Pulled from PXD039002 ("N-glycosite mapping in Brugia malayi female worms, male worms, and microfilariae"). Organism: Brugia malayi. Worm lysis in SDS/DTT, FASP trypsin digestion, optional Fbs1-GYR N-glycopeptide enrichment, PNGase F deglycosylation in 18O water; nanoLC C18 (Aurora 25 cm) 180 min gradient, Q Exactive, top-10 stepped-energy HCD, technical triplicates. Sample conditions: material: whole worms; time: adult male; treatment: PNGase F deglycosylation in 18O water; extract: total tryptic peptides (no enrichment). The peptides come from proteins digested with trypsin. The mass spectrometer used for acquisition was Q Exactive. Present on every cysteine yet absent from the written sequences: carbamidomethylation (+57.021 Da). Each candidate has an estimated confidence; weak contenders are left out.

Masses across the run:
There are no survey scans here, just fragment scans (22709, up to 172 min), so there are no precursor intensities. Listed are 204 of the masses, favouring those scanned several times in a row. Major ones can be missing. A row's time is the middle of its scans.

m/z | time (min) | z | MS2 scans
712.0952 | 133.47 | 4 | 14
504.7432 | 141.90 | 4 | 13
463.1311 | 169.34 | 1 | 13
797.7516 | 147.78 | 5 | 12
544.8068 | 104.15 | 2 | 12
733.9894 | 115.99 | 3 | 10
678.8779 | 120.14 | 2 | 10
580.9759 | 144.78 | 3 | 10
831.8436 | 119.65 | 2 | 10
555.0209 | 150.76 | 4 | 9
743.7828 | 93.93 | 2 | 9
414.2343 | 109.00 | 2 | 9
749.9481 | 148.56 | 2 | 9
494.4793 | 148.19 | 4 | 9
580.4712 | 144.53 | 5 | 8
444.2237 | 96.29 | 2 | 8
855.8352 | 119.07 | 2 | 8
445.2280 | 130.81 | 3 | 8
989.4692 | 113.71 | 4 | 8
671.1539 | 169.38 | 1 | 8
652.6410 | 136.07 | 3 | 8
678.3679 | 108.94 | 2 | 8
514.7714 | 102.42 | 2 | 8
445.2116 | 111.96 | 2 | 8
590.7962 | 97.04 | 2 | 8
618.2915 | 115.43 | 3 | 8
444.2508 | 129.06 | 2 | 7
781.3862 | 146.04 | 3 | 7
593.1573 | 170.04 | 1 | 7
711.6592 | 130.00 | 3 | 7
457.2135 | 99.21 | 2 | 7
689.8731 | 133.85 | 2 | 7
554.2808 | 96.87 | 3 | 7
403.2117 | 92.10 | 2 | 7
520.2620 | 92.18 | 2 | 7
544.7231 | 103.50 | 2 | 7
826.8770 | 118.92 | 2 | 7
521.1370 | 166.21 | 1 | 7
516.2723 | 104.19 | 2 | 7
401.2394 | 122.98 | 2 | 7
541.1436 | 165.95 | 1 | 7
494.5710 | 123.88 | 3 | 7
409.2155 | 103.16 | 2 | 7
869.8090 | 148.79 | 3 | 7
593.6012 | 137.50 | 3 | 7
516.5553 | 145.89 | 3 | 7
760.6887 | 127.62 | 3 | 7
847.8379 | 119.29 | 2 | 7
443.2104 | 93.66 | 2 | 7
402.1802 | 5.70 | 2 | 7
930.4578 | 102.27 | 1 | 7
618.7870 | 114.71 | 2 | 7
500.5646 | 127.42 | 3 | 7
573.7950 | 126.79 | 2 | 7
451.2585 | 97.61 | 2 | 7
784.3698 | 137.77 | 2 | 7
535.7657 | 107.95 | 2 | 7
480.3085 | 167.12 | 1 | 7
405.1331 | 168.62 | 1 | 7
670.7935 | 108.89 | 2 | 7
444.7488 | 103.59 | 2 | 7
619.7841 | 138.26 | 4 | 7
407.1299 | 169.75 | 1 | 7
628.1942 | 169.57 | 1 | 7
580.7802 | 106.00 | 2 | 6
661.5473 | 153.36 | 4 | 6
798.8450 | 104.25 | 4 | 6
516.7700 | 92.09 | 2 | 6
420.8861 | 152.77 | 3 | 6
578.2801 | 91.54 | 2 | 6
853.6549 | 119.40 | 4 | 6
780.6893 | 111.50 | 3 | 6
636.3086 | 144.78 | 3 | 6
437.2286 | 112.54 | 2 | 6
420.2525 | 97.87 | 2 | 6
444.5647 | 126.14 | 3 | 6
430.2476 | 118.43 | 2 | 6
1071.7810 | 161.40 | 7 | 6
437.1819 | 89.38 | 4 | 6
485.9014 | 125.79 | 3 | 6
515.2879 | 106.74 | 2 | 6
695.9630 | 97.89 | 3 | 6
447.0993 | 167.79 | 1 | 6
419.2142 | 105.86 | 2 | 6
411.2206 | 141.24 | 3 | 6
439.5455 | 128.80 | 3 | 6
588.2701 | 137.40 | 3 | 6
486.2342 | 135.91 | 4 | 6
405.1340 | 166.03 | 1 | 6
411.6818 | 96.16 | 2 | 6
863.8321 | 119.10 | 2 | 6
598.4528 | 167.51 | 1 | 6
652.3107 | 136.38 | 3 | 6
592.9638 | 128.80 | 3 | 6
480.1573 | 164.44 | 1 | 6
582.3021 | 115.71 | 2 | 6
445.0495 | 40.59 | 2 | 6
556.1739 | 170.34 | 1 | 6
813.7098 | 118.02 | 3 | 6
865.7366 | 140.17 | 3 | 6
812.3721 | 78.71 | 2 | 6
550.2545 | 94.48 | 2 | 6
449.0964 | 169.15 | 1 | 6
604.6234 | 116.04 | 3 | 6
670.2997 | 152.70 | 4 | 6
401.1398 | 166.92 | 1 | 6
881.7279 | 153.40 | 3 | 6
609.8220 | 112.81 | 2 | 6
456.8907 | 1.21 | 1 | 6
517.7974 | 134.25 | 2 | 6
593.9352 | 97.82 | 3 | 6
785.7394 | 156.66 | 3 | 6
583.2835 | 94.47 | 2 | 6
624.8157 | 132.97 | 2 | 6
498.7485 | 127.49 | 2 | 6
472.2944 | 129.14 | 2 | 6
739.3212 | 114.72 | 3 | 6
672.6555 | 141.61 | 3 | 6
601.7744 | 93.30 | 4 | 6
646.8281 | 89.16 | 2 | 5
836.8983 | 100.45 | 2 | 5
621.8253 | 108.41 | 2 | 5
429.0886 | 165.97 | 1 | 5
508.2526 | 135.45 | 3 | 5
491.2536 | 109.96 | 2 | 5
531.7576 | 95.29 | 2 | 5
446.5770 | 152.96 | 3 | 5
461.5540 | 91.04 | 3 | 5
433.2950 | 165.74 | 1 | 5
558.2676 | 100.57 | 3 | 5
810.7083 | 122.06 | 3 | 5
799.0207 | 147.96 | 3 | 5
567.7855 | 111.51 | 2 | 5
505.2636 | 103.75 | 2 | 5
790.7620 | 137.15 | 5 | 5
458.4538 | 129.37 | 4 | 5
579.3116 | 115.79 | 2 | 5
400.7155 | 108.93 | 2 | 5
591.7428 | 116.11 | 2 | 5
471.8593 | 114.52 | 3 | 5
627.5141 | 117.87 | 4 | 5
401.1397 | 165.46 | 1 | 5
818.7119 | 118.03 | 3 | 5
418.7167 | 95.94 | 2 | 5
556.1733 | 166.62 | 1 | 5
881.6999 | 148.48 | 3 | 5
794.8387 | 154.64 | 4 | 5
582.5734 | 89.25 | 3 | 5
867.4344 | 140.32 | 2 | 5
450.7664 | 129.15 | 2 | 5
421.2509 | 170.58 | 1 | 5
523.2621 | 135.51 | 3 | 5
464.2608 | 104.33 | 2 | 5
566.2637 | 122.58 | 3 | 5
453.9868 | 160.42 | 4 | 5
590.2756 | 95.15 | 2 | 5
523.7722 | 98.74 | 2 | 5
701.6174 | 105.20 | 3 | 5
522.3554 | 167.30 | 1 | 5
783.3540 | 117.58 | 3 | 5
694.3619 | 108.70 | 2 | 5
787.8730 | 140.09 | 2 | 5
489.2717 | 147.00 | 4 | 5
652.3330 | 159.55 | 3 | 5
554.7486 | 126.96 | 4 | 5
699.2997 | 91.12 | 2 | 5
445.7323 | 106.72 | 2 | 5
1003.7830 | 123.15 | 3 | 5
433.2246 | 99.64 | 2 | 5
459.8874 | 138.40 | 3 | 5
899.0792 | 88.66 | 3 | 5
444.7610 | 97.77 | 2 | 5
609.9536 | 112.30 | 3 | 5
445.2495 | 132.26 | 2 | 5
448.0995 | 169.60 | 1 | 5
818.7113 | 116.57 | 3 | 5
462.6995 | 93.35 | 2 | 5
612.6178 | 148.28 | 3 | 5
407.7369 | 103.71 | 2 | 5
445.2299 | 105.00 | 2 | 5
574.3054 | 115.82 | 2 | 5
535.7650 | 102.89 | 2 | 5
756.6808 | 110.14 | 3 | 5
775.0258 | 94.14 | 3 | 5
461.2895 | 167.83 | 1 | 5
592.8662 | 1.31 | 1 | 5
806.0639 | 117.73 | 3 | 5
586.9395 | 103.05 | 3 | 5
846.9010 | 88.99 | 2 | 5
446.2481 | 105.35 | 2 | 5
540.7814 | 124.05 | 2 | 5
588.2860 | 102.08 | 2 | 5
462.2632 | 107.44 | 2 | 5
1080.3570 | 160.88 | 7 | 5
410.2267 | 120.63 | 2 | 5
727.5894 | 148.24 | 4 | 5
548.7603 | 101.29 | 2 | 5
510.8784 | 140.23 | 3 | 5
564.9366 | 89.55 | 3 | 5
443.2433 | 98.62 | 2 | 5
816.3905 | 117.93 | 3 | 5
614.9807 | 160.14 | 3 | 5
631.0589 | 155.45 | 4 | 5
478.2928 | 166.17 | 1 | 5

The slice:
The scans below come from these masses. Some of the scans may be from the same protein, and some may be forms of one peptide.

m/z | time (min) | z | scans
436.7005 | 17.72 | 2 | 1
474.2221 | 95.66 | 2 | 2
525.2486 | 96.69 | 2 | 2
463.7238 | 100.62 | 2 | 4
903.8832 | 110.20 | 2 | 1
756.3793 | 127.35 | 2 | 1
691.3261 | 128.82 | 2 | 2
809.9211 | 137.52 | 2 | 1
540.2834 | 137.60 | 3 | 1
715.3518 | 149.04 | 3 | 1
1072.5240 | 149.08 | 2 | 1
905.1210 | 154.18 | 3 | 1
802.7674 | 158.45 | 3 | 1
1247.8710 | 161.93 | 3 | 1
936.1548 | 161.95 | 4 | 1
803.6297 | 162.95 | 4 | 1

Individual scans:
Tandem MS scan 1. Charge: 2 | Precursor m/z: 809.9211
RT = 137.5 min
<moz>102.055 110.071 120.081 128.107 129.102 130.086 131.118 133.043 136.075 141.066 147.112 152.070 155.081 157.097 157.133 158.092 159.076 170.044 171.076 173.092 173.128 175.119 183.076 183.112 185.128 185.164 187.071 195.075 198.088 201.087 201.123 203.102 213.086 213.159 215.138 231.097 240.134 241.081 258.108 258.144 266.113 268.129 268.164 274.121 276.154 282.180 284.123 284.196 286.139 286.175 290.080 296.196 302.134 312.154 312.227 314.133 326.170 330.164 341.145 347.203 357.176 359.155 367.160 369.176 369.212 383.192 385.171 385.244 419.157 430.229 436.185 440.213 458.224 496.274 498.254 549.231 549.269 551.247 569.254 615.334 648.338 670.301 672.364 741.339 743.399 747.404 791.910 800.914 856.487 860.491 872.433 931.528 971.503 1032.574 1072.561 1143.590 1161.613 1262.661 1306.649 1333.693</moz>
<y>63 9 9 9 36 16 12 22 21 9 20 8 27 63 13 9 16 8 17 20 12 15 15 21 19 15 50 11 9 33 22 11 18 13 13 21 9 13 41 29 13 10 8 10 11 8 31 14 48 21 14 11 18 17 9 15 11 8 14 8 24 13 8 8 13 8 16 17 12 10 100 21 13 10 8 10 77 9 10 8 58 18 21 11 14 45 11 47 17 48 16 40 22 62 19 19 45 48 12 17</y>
Assigned peaks: 102.055 = imm. E, 129.102 = a2, 130.086 = y1-NH3, 133.043 = imm. C(cam), 147.112 = y1, 155.081 = int AT-H2O, 157.097 = b2, 157.133 = int AL-CO, 159.076 = int GE-CO, 173.092 = int AT, 183.076 = int EA-H2O, 185.128 = int AL, 185.164 = int LV-CO, 187.071 = int GE, 201.087 = int EA, 203.102 = int TE-CO, 213.086 = int TE-H2O, 213.159 = int LV, 231.097 = int TE, 258.108 = int GEA, 258.144 = a3, 268.129 = b3-H2O, 268.164 = int TAL-H2O, 274.121 = int LC, 276.154 = y2, 284.123 = int EAT-H2O, 284.196 = int ALV, 286.139 = b3, 286.175 = int TAL, 290.080 = int CE, 302.134 = int EAT, 312.227 = int LVV, 357.176 = b4, 359.155 = int GEAT, 385.244 = int TALV, 419.157 = y3-NH3, 430.229 = a5, 436.185 = y3, 440.213 = b5-H2O, 458.224 = b5, 549.269 = y4, 569.254 = b6-H2O, 648.338 = y5, 670.301 = b7-H2O, 741.339 = b8-H2O, 747.404 = y6, 800.914 = precursor-H2O++, 860.491 = y7, 872.433 = b9, 931.528 = y8, 971.503 = b10, 1032.574 = y9, 1161.613 = y10, 1262.661 = y11, 1333.693 = y12
Possible peptides: {"VGEATETALVVLCEK": 0.99}

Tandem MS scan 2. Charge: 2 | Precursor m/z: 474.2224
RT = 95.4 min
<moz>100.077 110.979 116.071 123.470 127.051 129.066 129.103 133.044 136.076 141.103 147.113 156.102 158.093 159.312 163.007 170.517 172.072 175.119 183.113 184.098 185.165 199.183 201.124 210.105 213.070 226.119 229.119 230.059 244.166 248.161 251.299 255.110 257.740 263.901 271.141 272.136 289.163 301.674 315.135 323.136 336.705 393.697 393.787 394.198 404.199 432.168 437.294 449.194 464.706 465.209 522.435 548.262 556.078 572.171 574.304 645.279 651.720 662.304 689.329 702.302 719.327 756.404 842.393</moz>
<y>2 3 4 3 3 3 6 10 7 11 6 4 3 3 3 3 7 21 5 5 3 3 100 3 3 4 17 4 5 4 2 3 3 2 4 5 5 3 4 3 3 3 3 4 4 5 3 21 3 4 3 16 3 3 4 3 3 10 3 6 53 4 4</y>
Assigned peaks: 133.044 = imm. C(cam), 158.093 = y1-NH3, 172.072 = int GN, 175.119 = y1, 201.124 = a2, 229.119 = b2, 271.141 = int GNV, 272.136 = y2-NH3, 289.163 = y2, 432.168 = y3-NH3, 449.194 = y3, 548.262 = y4, 645.279 = y5-NH3, 662.304 = y5, 702.302 = y6-NH3, 719.327 = y6
Possible peptides: {"DLGNVCNR": 0.99}

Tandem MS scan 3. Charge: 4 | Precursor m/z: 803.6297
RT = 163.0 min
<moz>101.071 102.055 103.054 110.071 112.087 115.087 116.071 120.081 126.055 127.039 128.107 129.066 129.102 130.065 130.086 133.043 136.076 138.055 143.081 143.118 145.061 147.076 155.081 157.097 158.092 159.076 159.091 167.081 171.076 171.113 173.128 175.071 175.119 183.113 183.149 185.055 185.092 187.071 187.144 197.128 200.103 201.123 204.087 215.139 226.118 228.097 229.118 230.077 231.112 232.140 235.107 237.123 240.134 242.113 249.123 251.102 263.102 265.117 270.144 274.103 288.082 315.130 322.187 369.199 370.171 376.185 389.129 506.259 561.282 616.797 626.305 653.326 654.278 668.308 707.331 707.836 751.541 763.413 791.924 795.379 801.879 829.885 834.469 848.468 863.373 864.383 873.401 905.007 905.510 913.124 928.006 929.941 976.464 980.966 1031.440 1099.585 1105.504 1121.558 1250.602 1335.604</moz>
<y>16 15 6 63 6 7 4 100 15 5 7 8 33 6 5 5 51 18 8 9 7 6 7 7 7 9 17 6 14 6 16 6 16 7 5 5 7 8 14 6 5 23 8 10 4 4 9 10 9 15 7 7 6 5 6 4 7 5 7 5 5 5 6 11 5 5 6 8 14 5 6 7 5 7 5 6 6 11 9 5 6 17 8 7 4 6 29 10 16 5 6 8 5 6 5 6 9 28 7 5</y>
Assigned peaks: 101.071 = imm. Q, 102.055 = imm. E, 110.071 = imm. H, 112.087 = imm. R-NH3, 120.081 = imm. F, 136.076 = imm. Y, 145.061 = int SG, 157.097 = int PS-CO, 158.092 = y1-NH3, 159.076 = int TG, 167.081 = int PS-H2O, 173.128 = a2, 175.119 = y1, 183.113 = b2-H2O, 185.092 = int PS, 187.144 = int TI-CO, 197.128 = int TI-H2O, 201.123 = b2, 215.139 = int TI, 229.118 = int DI, 231.112 = int FT-H2O, 232.140 = y2, 235.107 = int DF-CO, 237.123 = int TY-CO, 240.134 = b3-H2O, 242.113 = int PSG, 249.123 = int FT, 263.102 = int DF, 265.117 = int TY, 274.103 = int TGD, 288.082 = int GDD, 369.199 = y3, 370.171 = int PSGQ, 376.185 = int IDF, 389.129 = int TGDD, 506.259 = y4, 561.282 = y10++, 616.797 = y11-H2O++, 653.326 = y5, 707.331 = y12++, 707.836 = y12++ M+1, 829.885 = y15++, 863.373 = b8, 873.401 = y16++, 929.941 = y17++, 976.464 = b9, 1105.504 = b10, 1121.558 = y10, 1250.602 = y11, 1335.604 = b12-H2O
Possible peptides: {"VTGDDIDFLEFTISGSTYEPSGQVFHHGR": 0.99}

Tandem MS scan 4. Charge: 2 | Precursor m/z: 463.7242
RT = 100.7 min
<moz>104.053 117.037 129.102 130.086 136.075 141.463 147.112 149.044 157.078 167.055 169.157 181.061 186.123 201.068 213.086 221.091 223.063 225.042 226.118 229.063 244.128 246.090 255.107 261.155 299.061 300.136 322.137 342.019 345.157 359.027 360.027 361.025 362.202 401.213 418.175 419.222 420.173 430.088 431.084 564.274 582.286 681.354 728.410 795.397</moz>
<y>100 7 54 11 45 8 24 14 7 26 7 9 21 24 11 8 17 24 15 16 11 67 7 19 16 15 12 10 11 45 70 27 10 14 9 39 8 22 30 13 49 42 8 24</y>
Assigned peaks: 104.053 = imm. M, 129.102 = y1-H2O, 130.086 = y1-NH3, 136.075 = imm. Y, 147.112 = y1, 221.091 = int YG, 229.063 = b2-NH3, 244.128 = y2-NH3, 246.090 = b2, 261.155 = y2, 322.137 = int YGT, 345.157 = b3, 362.202 = y3, 401.213 = y4-H2O, 419.222 = y4, 564.274 = y5-H2O, 582.286 = y5, 681.354 = y6, 795.397 = y7
Possible peptides: {"MNVYGTNK": 0.99}

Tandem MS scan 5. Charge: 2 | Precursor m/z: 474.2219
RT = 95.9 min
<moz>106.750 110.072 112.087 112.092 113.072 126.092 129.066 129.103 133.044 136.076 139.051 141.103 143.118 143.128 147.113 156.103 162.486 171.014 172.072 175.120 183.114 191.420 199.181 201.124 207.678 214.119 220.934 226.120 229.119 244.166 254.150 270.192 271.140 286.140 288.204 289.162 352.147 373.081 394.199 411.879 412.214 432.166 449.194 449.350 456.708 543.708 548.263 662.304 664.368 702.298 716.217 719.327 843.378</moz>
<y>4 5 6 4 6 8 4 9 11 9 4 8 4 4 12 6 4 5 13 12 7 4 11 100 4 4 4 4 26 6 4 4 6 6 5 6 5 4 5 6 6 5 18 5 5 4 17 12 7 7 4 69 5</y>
Same precursor as scan 2. The peaks in common include scan 2's b2, y1, y2, y3, y4, y5 and y6.
Assigned peaks: 112.087 = imm. R-NH3, 133.044 = imm. C(cam), 172.072 = int GN, 175.120 = y1, 201.124 = a2, 214.119 = int NV, 229.119 = b2, 271.140 = int GNV, 286.140 = b3, 289.162 = y2, 432.166 = y3-NH3, 449.194 = y3, 548.263 = y4, 662.304 = y5, 702.298 = y6-NH3, 719.327 = y6
Possible peptides: {"DLGNVCNR": 0.99}

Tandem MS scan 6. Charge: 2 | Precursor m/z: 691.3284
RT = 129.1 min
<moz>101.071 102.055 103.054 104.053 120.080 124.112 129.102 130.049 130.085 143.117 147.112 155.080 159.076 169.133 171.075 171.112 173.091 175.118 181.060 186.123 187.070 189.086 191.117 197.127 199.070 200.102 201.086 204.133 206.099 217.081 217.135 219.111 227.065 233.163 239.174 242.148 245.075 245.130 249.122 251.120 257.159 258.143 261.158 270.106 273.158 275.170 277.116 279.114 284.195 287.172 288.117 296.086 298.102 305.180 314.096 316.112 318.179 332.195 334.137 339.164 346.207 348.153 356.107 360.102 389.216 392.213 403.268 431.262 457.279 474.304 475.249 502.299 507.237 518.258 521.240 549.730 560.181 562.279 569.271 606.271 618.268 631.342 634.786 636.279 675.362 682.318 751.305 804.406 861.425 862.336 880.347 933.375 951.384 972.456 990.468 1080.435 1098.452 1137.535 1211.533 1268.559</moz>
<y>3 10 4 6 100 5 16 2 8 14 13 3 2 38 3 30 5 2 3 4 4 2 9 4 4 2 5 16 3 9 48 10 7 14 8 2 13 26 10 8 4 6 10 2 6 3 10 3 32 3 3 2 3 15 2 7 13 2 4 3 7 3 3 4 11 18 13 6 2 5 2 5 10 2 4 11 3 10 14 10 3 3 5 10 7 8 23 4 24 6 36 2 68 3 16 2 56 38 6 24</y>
Assigned peaks: 102.055 = imm. E, 120.080 = imm. F, 129.102 = y1-H2O, 130.085 = y1-NH3, 143.117 = a2, 147.112 = y1, 159.076 = int TG, 171.075 = int ST-H2O, 171.112 = b2, 173.091 = int AE-CO, 186.123 = y2-H2O, 189.086 = int ST, 191.117 = int FA-CO, 201.086 = int AE, 204.133 = y2, 217.081 = int ED-CO, 219.111 = int FA, 227.065 = int ED-H2O, 233.163 = int LF-CO, 245.075 = int ED, 261.158 = int LF, 284.195 = b3, 287.172 = y3-H2O, 298.102 = int AED-H2O, 305.180 = y3, 316.112 = int AED, 318.179 = int GLF, 332.195 = int LFA, 348.153 = int FAE, 360.102 = int DED, 389.216 = int GLFA, 392.213 = y4, 403.268 = a4, 431.262 = b4, 474.304 = a5, 502.299 = b5, 507.237 = y5, 549.730 = y10++, 606.271 = y11++, 618.268 = y6-H2O, 631.342 = b6, 634.786 = y12++, 636.279 = y6, 682.318 = precursor-H2O++, 751.305 = y7, 862.336 = y8-H2O, 880.347 = y8, 933.375 = y9-H2O, 951.384 = y9, 1080.435 = y10-H2O, 1098.452 = y10, 1211.533 = y11, 1268.559 = y12
Possible peptides: {"IGLFAEDEDSTGK": 0.99}
Likely also present: IMFEGELSEAQK [z=2] - 245.130 = b2, 275.170 = y2, 346.207 = y3, 475.249 = y4, 521.240 = b4, 562.279 = y5, 675.362 = y6, 804.406 = y7, 861.425 = y8, 990.468 = y9, 1137.535 = y10

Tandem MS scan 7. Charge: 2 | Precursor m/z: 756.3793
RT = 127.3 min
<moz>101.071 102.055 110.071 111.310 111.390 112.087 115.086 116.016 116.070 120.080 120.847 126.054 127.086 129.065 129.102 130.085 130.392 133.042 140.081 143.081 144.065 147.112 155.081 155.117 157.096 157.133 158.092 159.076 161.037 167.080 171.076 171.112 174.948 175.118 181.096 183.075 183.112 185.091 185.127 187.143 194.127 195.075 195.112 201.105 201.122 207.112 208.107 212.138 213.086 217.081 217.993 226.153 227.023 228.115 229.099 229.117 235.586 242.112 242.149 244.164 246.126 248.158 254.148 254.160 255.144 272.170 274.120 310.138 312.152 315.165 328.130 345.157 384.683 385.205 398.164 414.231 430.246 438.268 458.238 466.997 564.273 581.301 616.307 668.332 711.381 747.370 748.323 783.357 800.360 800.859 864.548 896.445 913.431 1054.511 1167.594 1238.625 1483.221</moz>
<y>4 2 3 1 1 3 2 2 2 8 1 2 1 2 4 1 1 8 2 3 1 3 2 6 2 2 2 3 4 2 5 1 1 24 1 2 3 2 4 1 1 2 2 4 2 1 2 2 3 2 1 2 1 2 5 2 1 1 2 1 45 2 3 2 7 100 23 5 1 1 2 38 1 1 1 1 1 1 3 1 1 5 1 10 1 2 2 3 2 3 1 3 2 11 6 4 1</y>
Assigned peaks: 112.087 = imm. R-NH3, 133.042 = a1, 157.096 = int SP-CO, 157.133 = int LA-CO, 158.092 = y1-NH3, 159.076 = int GT, 167.080 = int SP-H2O, 171.112 = int LG, 175.118 = y1, 185.091 = int SP, 185.127 = int LA, 195.112 = int PP, 201.122 = int ID-CO, 213.086 = int PD, 229.117 = int ID, 242.149 = int ALG, 246.126 = a2, 254.160 = y2-H2O, 255.144 = y2-NH3, 272.170 = y2, 274.120 = b2, 310.138 = int PPD, 345.157 = b3, 430.246 = a4, 458.238 = b4, 564.273 = y5-NH3, 581.301 = y5, 616.307 = b6, 668.332 = y6, 711.381 = b7-H2O, 747.370 = precursor-H2O++, 783.357 = y7, 896.445 = y8, 913.431 = b9-H2O, 1054.511 = y10, 1167.594 = y11, 1238.625 = y12
Possible peptides: {"CLALGTIDSPPDPR": 0.99}

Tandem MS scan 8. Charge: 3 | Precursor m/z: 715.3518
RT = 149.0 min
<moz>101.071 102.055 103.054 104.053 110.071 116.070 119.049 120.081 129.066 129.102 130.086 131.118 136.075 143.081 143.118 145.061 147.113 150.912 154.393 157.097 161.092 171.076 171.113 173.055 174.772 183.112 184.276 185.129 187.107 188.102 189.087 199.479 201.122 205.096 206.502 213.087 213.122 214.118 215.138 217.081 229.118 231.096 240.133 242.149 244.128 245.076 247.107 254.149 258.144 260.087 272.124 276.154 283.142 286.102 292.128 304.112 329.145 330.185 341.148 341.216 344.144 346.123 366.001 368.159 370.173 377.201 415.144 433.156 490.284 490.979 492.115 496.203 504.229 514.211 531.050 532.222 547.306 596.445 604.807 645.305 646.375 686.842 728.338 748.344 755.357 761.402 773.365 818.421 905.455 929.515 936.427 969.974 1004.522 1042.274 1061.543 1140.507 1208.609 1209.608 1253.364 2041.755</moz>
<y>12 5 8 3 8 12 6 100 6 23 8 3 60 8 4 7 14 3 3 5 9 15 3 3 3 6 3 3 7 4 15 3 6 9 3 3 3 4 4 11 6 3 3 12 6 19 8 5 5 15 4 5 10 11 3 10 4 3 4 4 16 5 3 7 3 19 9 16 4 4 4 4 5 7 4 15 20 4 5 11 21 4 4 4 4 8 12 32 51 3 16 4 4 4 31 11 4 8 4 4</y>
Assigned peaks: 101.071 = imm. Q, 102.055 = imm. E, 120.081 = imm. F, 129.102 = y1-H2O, 130.086 = y1-NH3, 136.075 = imm. Y, 143.118 = int GL-CO, 145.061 = int SG, 147.113 = y1, 157.097 = int GV, 161.092 = a2, 171.076 = b2-H2O, 171.113 = int GL, 173.055 = int GD, 187.107 = int VS, 189.087 = b2, 201.122 = int EV-CO, 205.096 = int FG, 213.087 = int TE-H2O, 215.138 = int LT, 217.081 = int TD, 229.118 = int EV, 231.096 = int TE, 242.149 = int LQ, 244.128 = int GVS, 245.076 = int DE, 258.144 = y2-H2O, 260.087 = int SGD, 272.124 = int GDV, 276.154 = y2, 286.102 = b3-H2O, 292.128 = int QY, 304.112 = b3, 329.145 = int GDVG, 341.216 = int VLQ, 344.144 = int DEV, 346.123 = int TDE, 368.159 = int YFG, 377.201 = y3, 415.144 = b4-H2O, 433.156 = b4, 490.284 = y4, 504.229 = a5, 514.211 = b5-H2O, 532.222 = b5, 547.306 = y5, 604.807 = y12++, 645.305 = b6, 646.375 = y6, 755.357 = b7-H2O, 761.402 = y7, 773.365 = b7, 818.421 = y8, 905.455 = y9, 936.427 = b8, 969.974 = y18-NH3++, 1004.522 = y10, 1061.543 = y11, 1140.507 = b10, 1208.609 = y12
Possible peptides: {"STDEVLQYFGVSGDVGLTEK": 0.99}

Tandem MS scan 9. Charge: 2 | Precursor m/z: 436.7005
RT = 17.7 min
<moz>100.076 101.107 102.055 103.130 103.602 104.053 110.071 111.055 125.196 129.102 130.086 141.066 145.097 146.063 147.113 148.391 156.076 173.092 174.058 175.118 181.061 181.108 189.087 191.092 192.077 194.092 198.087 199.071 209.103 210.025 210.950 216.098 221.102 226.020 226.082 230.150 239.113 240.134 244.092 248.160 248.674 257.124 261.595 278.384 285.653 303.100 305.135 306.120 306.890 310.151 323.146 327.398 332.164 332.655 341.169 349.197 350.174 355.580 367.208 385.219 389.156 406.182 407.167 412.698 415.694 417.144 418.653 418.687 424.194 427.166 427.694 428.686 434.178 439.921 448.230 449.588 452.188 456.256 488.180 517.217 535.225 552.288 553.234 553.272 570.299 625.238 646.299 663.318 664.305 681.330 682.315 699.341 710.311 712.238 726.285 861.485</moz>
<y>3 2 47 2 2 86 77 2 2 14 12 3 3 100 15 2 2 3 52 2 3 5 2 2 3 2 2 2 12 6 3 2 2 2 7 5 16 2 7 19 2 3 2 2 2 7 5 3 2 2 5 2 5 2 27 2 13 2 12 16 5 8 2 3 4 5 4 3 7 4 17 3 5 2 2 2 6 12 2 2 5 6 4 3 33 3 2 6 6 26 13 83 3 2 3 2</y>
Assigned peaks: 101.107 = imm. K, 102.055 = imm. E, 104.053 = imm. M, 110.071 = imm. H, 129.102 = y1-H2O, 130.086 = y1-NH3, 146.063 = a1, 147.113 = y1, 174.058 = b1, 181.108 = int AH-CO, 209.103 = int AH, 216.098 = int EN-CO, 221.102 = int HT-H2O, 226.082 = int EN-H2O, 230.150 = y2-H2O, 239.113 = int HT, 244.092 = int EN, 248.160 = y2, 285.653 = y5++, 303.100 = b2, 310.151 = int AHT, 323.146 = int NAH, 341.169 = y6-H2O++, 350.174 = y6++, 367.208 = y3-H2O, 385.219 = y3, 417.144 = b3, 424.194 = int NAHT, 427.694 = precursor-H2O++, 452.188 = int ENAH, 456.256 = y4, 488.180 = b4, 552.288 = y5-H2O, 553.272 = y5-NH3, 570.299 = y5, 625.238 = b5, 681.330 = y6-H2O, 682.315 = y6-NH3, 699.341 = y6, 726.285 = b6
Possible peptides: {"(ac)-MENAHTK": 0.99}

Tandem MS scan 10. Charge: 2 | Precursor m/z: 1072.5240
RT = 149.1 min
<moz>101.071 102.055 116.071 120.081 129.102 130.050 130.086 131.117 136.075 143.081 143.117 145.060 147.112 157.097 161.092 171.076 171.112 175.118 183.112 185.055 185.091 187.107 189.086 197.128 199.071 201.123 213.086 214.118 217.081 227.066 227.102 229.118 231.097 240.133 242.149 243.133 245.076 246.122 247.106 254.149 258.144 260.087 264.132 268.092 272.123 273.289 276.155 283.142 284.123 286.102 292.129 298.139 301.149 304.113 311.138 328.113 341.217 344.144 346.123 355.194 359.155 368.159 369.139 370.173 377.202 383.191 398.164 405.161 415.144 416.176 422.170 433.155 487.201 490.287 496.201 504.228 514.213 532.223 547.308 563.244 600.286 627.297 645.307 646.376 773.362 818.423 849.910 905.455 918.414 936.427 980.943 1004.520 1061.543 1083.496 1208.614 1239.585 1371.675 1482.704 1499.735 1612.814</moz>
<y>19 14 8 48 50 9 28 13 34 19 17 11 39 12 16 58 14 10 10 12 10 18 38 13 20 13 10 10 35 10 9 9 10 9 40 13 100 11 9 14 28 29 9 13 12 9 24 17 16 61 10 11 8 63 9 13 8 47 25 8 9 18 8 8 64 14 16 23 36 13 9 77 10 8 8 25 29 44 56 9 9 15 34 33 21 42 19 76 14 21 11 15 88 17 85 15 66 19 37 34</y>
Same neutral mass as scan 8, in a different charge state and at about the same time. The peaks in common include that scan's y4, y5, y6, y8, y9, y10, y11 and y12.
Assigned peaks: 101.071 = imm. Q, 102.055 = imm. E, 120.081 = imm. F, 129.102 = y1-H2O, 130.086 = y1-NH3, 136.075 = imm. Y, 143.117 = int GL-CO, 145.060 = int SG, 147.112 = y1, 157.097 = int GV, 161.092 = a2, 171.076 = b2-H2O, 171.112 = int GL, 187.107 = int VS, 189.086 = b2, 199.071 = int TD-H2O, 201.123 = int EV-CO, 213.086 = int TE-H2O, 217.081 = int TD, 227.066 = int DE-H2O, 229.118 = int EV, 231.097 = int TE, 242.149 = int LQ, 245.076 = int DE, 258.144 = y2-H2O, 260.087 = int SGD, 264.132 = int QY-CO, 272.123 = int GDV, 276.155 = y2, 283.142 = int YF-CO, 286.102 = b3-H2O, 292.129 = int QY, 301.149 = int GVSG, 304.113 = b3, 311.138 = int YF, 328.113 = int TDE-H2O, 341.217 = int VLQ, 344.144 = int DEV, 346.123 = int TDE, 359.155 = int VSGD, 368.159 = int YFG, 377.202 = y3, 405.161 = a4, 415.144 = b4-H2O, 433.155 = b4, 490.287 = y4, 504.228 = a5, 514.213 = b5-H2O, 532.223 = b5, 547.308 = y5, 627.297 = b6-H2O, 645.307 = b6, 646.376 = y6, 773.362 = b7, 818.423 = y8, 905.455 = y9, 918.414 = b8-H2O, 936.427 = b8, 1004.520 = y10, 1061.543 = y11, 1083.496 = b9, 1208.614 = y12, 1239.585 = b11, 1371.675 = y13, 1482.704 = y14-NH3, 1499.735 = y14, 1612.814 = y15
Possible peptides: {"STDEVLQYFGVSGDVGLTEK": 0.99}

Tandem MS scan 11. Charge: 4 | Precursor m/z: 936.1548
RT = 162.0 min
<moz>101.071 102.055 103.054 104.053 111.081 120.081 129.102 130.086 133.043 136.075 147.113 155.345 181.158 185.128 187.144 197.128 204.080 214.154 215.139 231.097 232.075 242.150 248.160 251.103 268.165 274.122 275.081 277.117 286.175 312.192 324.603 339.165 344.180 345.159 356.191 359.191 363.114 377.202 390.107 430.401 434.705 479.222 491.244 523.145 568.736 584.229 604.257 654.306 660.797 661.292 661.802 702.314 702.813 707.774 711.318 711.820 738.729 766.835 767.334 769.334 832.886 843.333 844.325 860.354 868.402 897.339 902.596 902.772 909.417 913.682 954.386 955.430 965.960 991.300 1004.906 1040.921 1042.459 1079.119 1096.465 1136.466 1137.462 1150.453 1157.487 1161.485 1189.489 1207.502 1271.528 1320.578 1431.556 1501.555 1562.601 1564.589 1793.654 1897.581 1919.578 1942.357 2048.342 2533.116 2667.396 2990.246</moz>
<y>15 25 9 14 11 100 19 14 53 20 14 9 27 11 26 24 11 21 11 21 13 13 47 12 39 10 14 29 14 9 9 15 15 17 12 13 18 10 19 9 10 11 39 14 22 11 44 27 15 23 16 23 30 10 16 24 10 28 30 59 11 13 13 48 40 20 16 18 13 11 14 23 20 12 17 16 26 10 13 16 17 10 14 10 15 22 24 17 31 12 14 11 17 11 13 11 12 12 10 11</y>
Assigned peaks: 101.071 = a1, 102.055 = imm. E, 104.053 = imm. M, 120.081 = imm. F, 129.102 = y1-H2O, 130.086 = y1-NH3, 133.043 = imm. C(cam), 136.075 = imm. Y, 147.113 = y1, 185.128 = int AL, 187.144 = int LT-CO, 197.128 = int LT-H2O, 204.080 = int CA-CO, 214.154 = a2, 215.139 = int LT, 231.097 = int TE, 232.075 = int CA, 242.150 = b2, 248.160 = y2, 268.165 = int ALT-H2O, 274.122 = int IC, 275.081 = int NC, 277.117 = int EF, 286.175 = int ALT, 339.165 = b3-NH3, 344.180 = int LTE, 345.159 = int ICA, 356.191 = b3, 359.191 = y3-H2O, 363.114 = int CAM, 377.202 = y3, 390.107 = int CND, 434.705 = y7++, 491.244 = y4, 523.145 = int CAMC, 654.306 = y5, 707.774 = y12-NH3++, 769.334 = y6, 843.333 = b8-NH3, 860.354 = b8, 868.402 = y7, 897.339 = y15++, 955.430 = y8, 1042.459 = y9, 1096.465 = y19++, 1136.466 = b10, 1137.462 = b10 M+1, 1157.487 = y10, 1189.489 = b11-H2O, 1207.502 = b11, 1271.528 = y11, 1320.578 = b12, 1431.556 = y12, 1562.601 = y13, 1793.654 = y15
Possible peptides: {"QINCASGEFEALTELATICAMCNDSSVDYNETK": 0.99}

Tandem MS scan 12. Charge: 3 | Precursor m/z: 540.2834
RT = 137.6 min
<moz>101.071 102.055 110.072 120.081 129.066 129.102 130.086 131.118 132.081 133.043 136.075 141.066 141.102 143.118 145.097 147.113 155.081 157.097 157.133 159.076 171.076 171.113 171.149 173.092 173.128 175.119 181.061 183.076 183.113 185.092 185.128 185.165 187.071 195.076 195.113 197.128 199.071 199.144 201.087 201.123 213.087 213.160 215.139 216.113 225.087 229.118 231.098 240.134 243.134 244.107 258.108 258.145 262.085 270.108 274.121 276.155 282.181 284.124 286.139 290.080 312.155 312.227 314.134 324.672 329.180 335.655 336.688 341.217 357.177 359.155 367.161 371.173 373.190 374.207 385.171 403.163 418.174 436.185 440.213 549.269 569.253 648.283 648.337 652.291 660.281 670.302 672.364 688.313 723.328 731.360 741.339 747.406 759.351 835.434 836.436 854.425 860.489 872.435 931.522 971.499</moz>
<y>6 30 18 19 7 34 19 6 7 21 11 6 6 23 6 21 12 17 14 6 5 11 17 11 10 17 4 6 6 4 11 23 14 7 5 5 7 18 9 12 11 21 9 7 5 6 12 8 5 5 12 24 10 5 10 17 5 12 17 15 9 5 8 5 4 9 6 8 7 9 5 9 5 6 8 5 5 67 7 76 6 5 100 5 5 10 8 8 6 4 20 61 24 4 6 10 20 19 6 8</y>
Same neutral mass as scan 1, in a different charge state and at about the same time. The peaks in common include scan 1's y1, y2, y3, y4, y5, y6, y7 and y8.
Assigned peaks: 102.055 = imm. E, 129.102 = a2, 130.086 = y1-NH3, 133.043 = imm. C(cam), 145.097 = int AT-CO, 147.113 = y1, 155.081 = int AT-H2O, 157.097 = b2, 157.133 = int AL-CO, 159.076 = int GE-CO, 171.149 = int VV-CO, 173.092 = int AT, 183.076 = int EA-H2O, 185.128 = int AL, 185.165 = int LV-CO, 187.071 = int GE, 199.144 = int VV, 201.087 = int EA, 213.087 = int TE-H2O, 213.160 = int LV, 231.098 = int TE, 258.108 = int GEA, 258.145 = a3, 262.085 = int CE-CO, 274.121 = int LC, 276.155 = y2, 286.139 = b3, 290.080 = int CE, 312.227 = int LVV, 324.672 = y5++, 329.180 = a4, 357.177 = b4, 359.155 = int GEAT, 373.190 = int VLC, 374.207 = y6++, 403.163 = int LCE, 418.174 = y3-H2O, 436.185 = y3, 440.213 = b5-H2O, 549.269 = y4, 569.253 = b6-H2O, 648.337 = y5, 670.302 = b7-H2O, 688.313 = b7, 731.360 = a8, 741.339 = b8-H2O, 747.406 = y6, 759.351 = b8, 854.425 = b9-H2O, 860.489 = y7, 872.435 = b9, 931.522 = y8, 971.499 = b10
Possible peptides: {"VGEATETALVVLCEK": 0.99}

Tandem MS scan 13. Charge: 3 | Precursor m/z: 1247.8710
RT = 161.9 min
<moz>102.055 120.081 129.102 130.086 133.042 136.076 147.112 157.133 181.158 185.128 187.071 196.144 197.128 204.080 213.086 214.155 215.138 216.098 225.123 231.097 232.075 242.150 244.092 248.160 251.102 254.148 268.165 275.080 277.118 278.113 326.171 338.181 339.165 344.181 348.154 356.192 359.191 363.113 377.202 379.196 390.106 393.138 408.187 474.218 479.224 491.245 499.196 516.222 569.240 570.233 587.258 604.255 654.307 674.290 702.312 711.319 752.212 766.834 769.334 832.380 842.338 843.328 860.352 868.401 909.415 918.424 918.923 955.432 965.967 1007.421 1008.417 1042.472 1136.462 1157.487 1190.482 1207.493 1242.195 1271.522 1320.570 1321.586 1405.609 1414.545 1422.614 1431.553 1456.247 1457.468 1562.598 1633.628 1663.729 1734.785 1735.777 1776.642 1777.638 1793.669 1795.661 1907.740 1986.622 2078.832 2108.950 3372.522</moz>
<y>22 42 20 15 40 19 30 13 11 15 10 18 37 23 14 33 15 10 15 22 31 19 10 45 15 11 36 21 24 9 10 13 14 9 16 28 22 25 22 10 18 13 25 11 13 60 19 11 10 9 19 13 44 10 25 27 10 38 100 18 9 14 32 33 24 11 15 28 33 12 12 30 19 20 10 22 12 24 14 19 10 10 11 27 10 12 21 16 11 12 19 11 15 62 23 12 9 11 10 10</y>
Same neutral mass as scan 11, at another charge and at about the same time. The peaks in common include scan 11's y7, y8, y9, y10, y11, y12, y13 and y15.
Assigned peaks: 102.055 = imm. E, 120.081 = imm. F, 129.102 = y1-H2O, 130.086 = y1-NH3, 133.042 = imm. C(cam), 136.076 = imm. Y, 147.112 = y1, 157.133 = int AL-CO, 185.128 = int AL, 187.071 = int GE, 197.128 = int LT-H2O, 204.080 = int CA-CO, 213.086 = int TE-H2O, 214.155 = a2, 215.138 = int LT, 216.098 = int ASG, 225.123 = b2-NH3, 231.097 = int TE, 232.075 = int CA, 242.150 = b2, 244.092 = int NE, 248.160 = y2, 275.080 = int NC, 277.118 = int EF, 278.113 = int YN, 326.171 = int LTE-H2O, 338.181 = b3-H2O, 339.165 = b3-NH3, 344.181 = int LTE, 348.154 = int FEA, 356.192 = b3, 359.191 = y3-H2O, 363.113 = int CAM, 377.202 = y3, 390.106 = int CND, 393.138 = int DYN, 474.218 = y4-NH3, 491.245 = y4, 499.196 = b4-NH3, 516.222 = b4, 570.233 = b5-NH3, 587.258 = b5, 654.307 = y5, 674.290 = b6, 769.334 = y6, 842.338 = b8-H2O, 843.328 = b8-NH3, 860.352 = b8, 868.401 = y7, 955.432 = y8, 1007.421 = b9, 1008.417 = b9 M+1, 1042.472 = y9, 1136.462 = b10, 1157.487 = y10, 1190.482 = b11-NH3, 1207.493 = b11, 1242.195 = precursor-NH3+++, 1271.522 = y11, 1320.570 = b12, 1414.545 = y12-NH3, 1431.553 = y12, 1562.598 = y13, 1633.628 = y14, 1734.785 = b16, 1735.777 = b16 M+1, 1776.642 = y15-NH3, 1777.638 = y15-NH3 M+1, 1793.669 = y15, 2078.832 = y18, 2108.950 = b19
Possible peptides: {"QINCASGEFEALTELATICAMCNDSSVDYNETK": 0.99}

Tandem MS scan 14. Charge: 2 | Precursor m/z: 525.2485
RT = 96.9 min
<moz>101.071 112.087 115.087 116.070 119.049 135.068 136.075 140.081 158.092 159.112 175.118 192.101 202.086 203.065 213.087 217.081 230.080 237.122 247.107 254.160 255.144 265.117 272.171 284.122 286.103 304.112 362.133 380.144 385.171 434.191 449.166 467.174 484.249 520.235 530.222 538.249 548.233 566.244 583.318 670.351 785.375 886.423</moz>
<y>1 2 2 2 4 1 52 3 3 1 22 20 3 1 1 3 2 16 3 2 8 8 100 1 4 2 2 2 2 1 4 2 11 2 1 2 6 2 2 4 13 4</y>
Assigned peaks: 112.087 = imm. R-NH3, 136.075 = imm. Y, 158.092 = y1-NH3, 175.118 = y1, 203.065 = int DS, 213.087 = int PD, 217.081 = int TD, 237.122 = a2, 247.107 = b2-H2O, 254.160 = y2-H2O, 255.144 = y2-NH3, 265.117 = b2, 272.171 = y2, 286.103 = int TDS-H2O, 304.112 = int TDS, 362.133 = b3-H2O, 380.144 = b3, 449.166 = b4-H2O, 467.174 = b4, 484.249 = y4, 538.249 = a5, 548.233 = b5-H2O, 566.244 = b5, 583.318 = y5, 670.351 = y6, 785.375 = y7, 886.423 = y8
Possible peptides: {"YTDSVPDPR": 0.99}

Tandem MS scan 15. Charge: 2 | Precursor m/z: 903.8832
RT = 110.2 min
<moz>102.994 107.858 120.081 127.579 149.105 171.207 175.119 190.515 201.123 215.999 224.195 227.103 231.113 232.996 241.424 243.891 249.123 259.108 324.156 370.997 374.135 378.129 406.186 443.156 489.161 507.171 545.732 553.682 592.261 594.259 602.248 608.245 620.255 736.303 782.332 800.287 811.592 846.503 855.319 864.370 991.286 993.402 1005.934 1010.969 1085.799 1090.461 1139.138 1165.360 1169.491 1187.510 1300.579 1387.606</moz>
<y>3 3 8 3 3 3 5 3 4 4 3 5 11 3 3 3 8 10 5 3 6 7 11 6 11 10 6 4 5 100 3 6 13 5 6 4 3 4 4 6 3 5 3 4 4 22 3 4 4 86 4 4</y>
Assigned peaks: 120.081 = imm. F, 175.119 = y1, 227.103 = int PE, 249.123 = a2, 259.108 = b2-H2O, 324.156 = int PPE, 374.135 = b3-H2O, 378.129 = int FDD, 406.186 = y3, 489.161 = b4-H2O, 507.171 = b4, 545.732 = y9++, 592.261 = a5, 594.259 = y10++, 602.248 = b5-H2O, 608.245 = y5, 620.255 = b5, 736.303 = y6, 993.402 = y8, 1090.461 = y9, 1169.491 = y10-H2O, 1187.510 = y10
Possible peptides: {"EFDDLPPEQQSDACR": 0.99}

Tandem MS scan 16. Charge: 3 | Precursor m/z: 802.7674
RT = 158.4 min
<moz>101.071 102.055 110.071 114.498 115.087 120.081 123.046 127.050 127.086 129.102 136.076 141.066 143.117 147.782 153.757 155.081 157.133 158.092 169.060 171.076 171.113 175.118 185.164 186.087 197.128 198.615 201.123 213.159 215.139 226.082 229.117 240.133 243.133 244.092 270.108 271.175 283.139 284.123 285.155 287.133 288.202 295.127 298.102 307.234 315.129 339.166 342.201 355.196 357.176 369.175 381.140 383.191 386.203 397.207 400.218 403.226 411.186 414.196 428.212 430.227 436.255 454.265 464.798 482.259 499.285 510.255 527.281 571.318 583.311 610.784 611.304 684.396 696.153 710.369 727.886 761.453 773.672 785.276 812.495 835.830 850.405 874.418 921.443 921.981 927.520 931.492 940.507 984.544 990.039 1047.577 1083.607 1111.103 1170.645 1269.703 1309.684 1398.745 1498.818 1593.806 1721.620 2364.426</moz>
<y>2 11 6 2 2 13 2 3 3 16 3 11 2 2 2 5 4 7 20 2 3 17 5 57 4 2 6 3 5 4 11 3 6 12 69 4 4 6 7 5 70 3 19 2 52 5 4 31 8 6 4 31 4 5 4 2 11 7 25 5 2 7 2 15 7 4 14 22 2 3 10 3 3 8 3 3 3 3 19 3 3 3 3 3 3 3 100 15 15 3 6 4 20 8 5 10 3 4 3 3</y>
Assigned peaks: 102.055 = imm. E, 127.086 = int PG-CO, 155.081 = int PG, 158.092 = a2, 169.060 = b2-NH3, 175.118 = y1, 185.164 = int LV-CO, 186.087 = b2, 197.128 = int VP, 201.123 = int DI-CO, 213.159 = int LV, 215.139 = int EL-CO, 226.082 = int NE-H2O, 229.117 = int DI, 243.133 = int EL, 244.092 = int NE, 270.108 = int PGD, 271.175 = y2-NH3, 284.123 = int PAD, 287.133 = a3, 288.202 = y2, 298.102 = b3-NH3, 315.129 = b3, 339.166 = int NEL-H2O, 342.201 = int ELV, 357.176 = int NEL, 369.175 = int VPGD, 383.191 = int PGDI, 386.203 = y3-NH3, 397.207 = int IPAD, 400.218 = a4, 403.226 = y3, 411.186 = b4-NH3, 428.212 = b4, 454.265 = int DKIP, 482.259 = int PGDIV, 499.285 = a5, 510.255 = b5-NH3, 527.281 = b5, 571.318 = y5, 611.304 = int PGDIVE, 684.396 = y6, 812.495 = y7, 927.520 = y8, 931.492 = y18-H2O++, 940.507 = y18++, 984.544 = y9, 990.039 = y19++, 1083.607 = y10, 1111.103 = y21++, 1170.645 = y11, 1269.703 = y12, 1398.745 = y13
Possible peptides: {"ANELVPGDIVEVSVGDKIPADLR": 0.99}

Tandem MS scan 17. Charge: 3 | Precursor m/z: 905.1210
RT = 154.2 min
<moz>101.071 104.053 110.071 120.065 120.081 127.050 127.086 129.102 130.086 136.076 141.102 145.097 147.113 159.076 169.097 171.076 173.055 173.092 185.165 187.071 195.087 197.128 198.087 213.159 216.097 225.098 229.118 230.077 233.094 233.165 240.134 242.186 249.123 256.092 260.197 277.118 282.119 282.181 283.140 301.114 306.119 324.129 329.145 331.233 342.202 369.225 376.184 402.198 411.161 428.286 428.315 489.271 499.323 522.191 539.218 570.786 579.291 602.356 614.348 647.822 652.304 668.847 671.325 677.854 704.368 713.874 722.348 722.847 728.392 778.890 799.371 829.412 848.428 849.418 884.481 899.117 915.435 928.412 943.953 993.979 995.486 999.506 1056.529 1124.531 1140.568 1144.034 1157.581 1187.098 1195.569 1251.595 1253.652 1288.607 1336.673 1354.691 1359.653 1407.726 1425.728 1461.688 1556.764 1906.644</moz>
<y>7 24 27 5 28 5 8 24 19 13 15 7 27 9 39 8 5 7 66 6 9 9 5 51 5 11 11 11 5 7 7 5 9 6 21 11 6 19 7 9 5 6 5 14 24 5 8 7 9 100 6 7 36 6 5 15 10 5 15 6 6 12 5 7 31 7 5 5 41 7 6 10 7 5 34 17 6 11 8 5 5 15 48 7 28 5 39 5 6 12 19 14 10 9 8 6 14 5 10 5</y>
Assigned peaks: 101.071 = imm. Q, 104.053 = imm. M, 110.071 = imm. H, 120.081 = imm. F, 129.102 = y1-H2O, 130.086 = y1-NH3, 141.102 = int AP-CO, 145.097 = int TA-CO, 147.113 = y1, 159.076 = int TG, 169.097 = int AP, 173.055 = int GD, 173.092 = int TA, 185.165 = a2, 187.071 = int GE, 195.087 = int HG, 198.087 = int QS-H2O, 213.159 = b2, 216.097 = int QS, 225.098 = int SH, 229.118 = int VE, 230.077 = int ND, 233.094 = int MT, 240.134 = int APA, 242.186 = y2-H2O, 249.123 = int EF-CO, 260.197 = y2, 277.118 = int EF, 282.119 = int SHG, 282.181 = int PAL, 301.114 = int NDA, 306.119 = int HGE-H2O, 324.129 = int HGE, 329.145 = int VND, 331.233 = y3, 342.202 = b3, 376.184 = int VEF, 411.161 = int SHGE, 428.286 = y4, 489.271 = b4, 499.323 = y5, 570.786 = b10++, 579.291 = y12++, 602.356 = b5, 614.348 = y6, 668.847 = b12-H2O++, 671.325 = y14-H2O++, 677.854 = b12++, 704.368 = b13-H2O++, 722.348 = y15-NH3++, 722.847 = y15-NH3++ M+1, 728.392 = y7, 778.890 = b14++, 829.412 = b15++, 849.418 = b16-NH3++, 884.481 = y9, 899.117 = precursor-H2O+++, 915.435 = b17++, 943.953 = b18++, 999.506 = y10, 1056.529 = y11, 1140.568 = b10, 1157.581 = y12, 1253.652 = b11, 1288.607 = y13, 1336.673 = b12-H2O, 1354.691 = b12, 1359.653 = y14, 1407.726 = b13-H2O, 1425.728 = b13, 1556.764 = b14
Possible peptides: {"IVEFLQSHGEITAMTGDGVNDAPALK": 0.99}

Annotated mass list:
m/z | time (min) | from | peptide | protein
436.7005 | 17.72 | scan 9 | (ac)-MENAHTK | bma-sca-1
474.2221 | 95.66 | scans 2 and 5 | DLGNVCNR | bma-sca-1
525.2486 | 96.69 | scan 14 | YTDSVPDPR | bma-sca-1
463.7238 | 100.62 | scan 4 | MNVYGTNK | bma-sca-1
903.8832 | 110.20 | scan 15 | EFDDLPPEQQSDACR | bma-sca-1
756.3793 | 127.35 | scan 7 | CLALGTIDSPPDPR | bma-sca-1
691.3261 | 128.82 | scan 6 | IGLFAEDEDSTGK | bma-sca-1
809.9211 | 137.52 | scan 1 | VGEATETALVVLCEK | bma-sca-1
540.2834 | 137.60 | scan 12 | VGEATETALVVLCEK | bma-sca-1
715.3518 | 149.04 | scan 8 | STDEVLQYFGVSGDVGLTEK | bma-sca-1
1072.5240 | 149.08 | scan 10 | STDEVLQYFGVSGDVGLTEK | bma-sca-1
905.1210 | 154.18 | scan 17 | IVEFLQSHGEITAMTGDGVNDAPALK | bma-sca-1
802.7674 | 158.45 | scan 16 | ANELVPGDIVEVSVGDKIPADLR | bma-sca-1
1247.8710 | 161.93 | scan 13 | QINCASGEFEALTELATICAMCNDSSVDYNETK | bma-sca-1
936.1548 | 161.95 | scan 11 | QINCASGEFEALTELATICAMCNDSSVDYNETK | bma-sca-1
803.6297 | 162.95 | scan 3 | VTGDDIDFLEFTISGSTYEPSGQVFHHGR | bma-sca-1

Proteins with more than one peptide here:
- Scans 1, 2, 3, 4, 5, 6, 7, 8, 9, 10, 11, 12, 13, 14, 15, 16 and 17: 13 peptides of Calcium-transporting ATPase (bma-sca-1, A0A0I9R347). These scans cover residues 1-27, 145-167, 193-201, 375-436, 442-464, 471-478, 563-576, 641-653, 659-673 and 689-714 of its 1065 residues.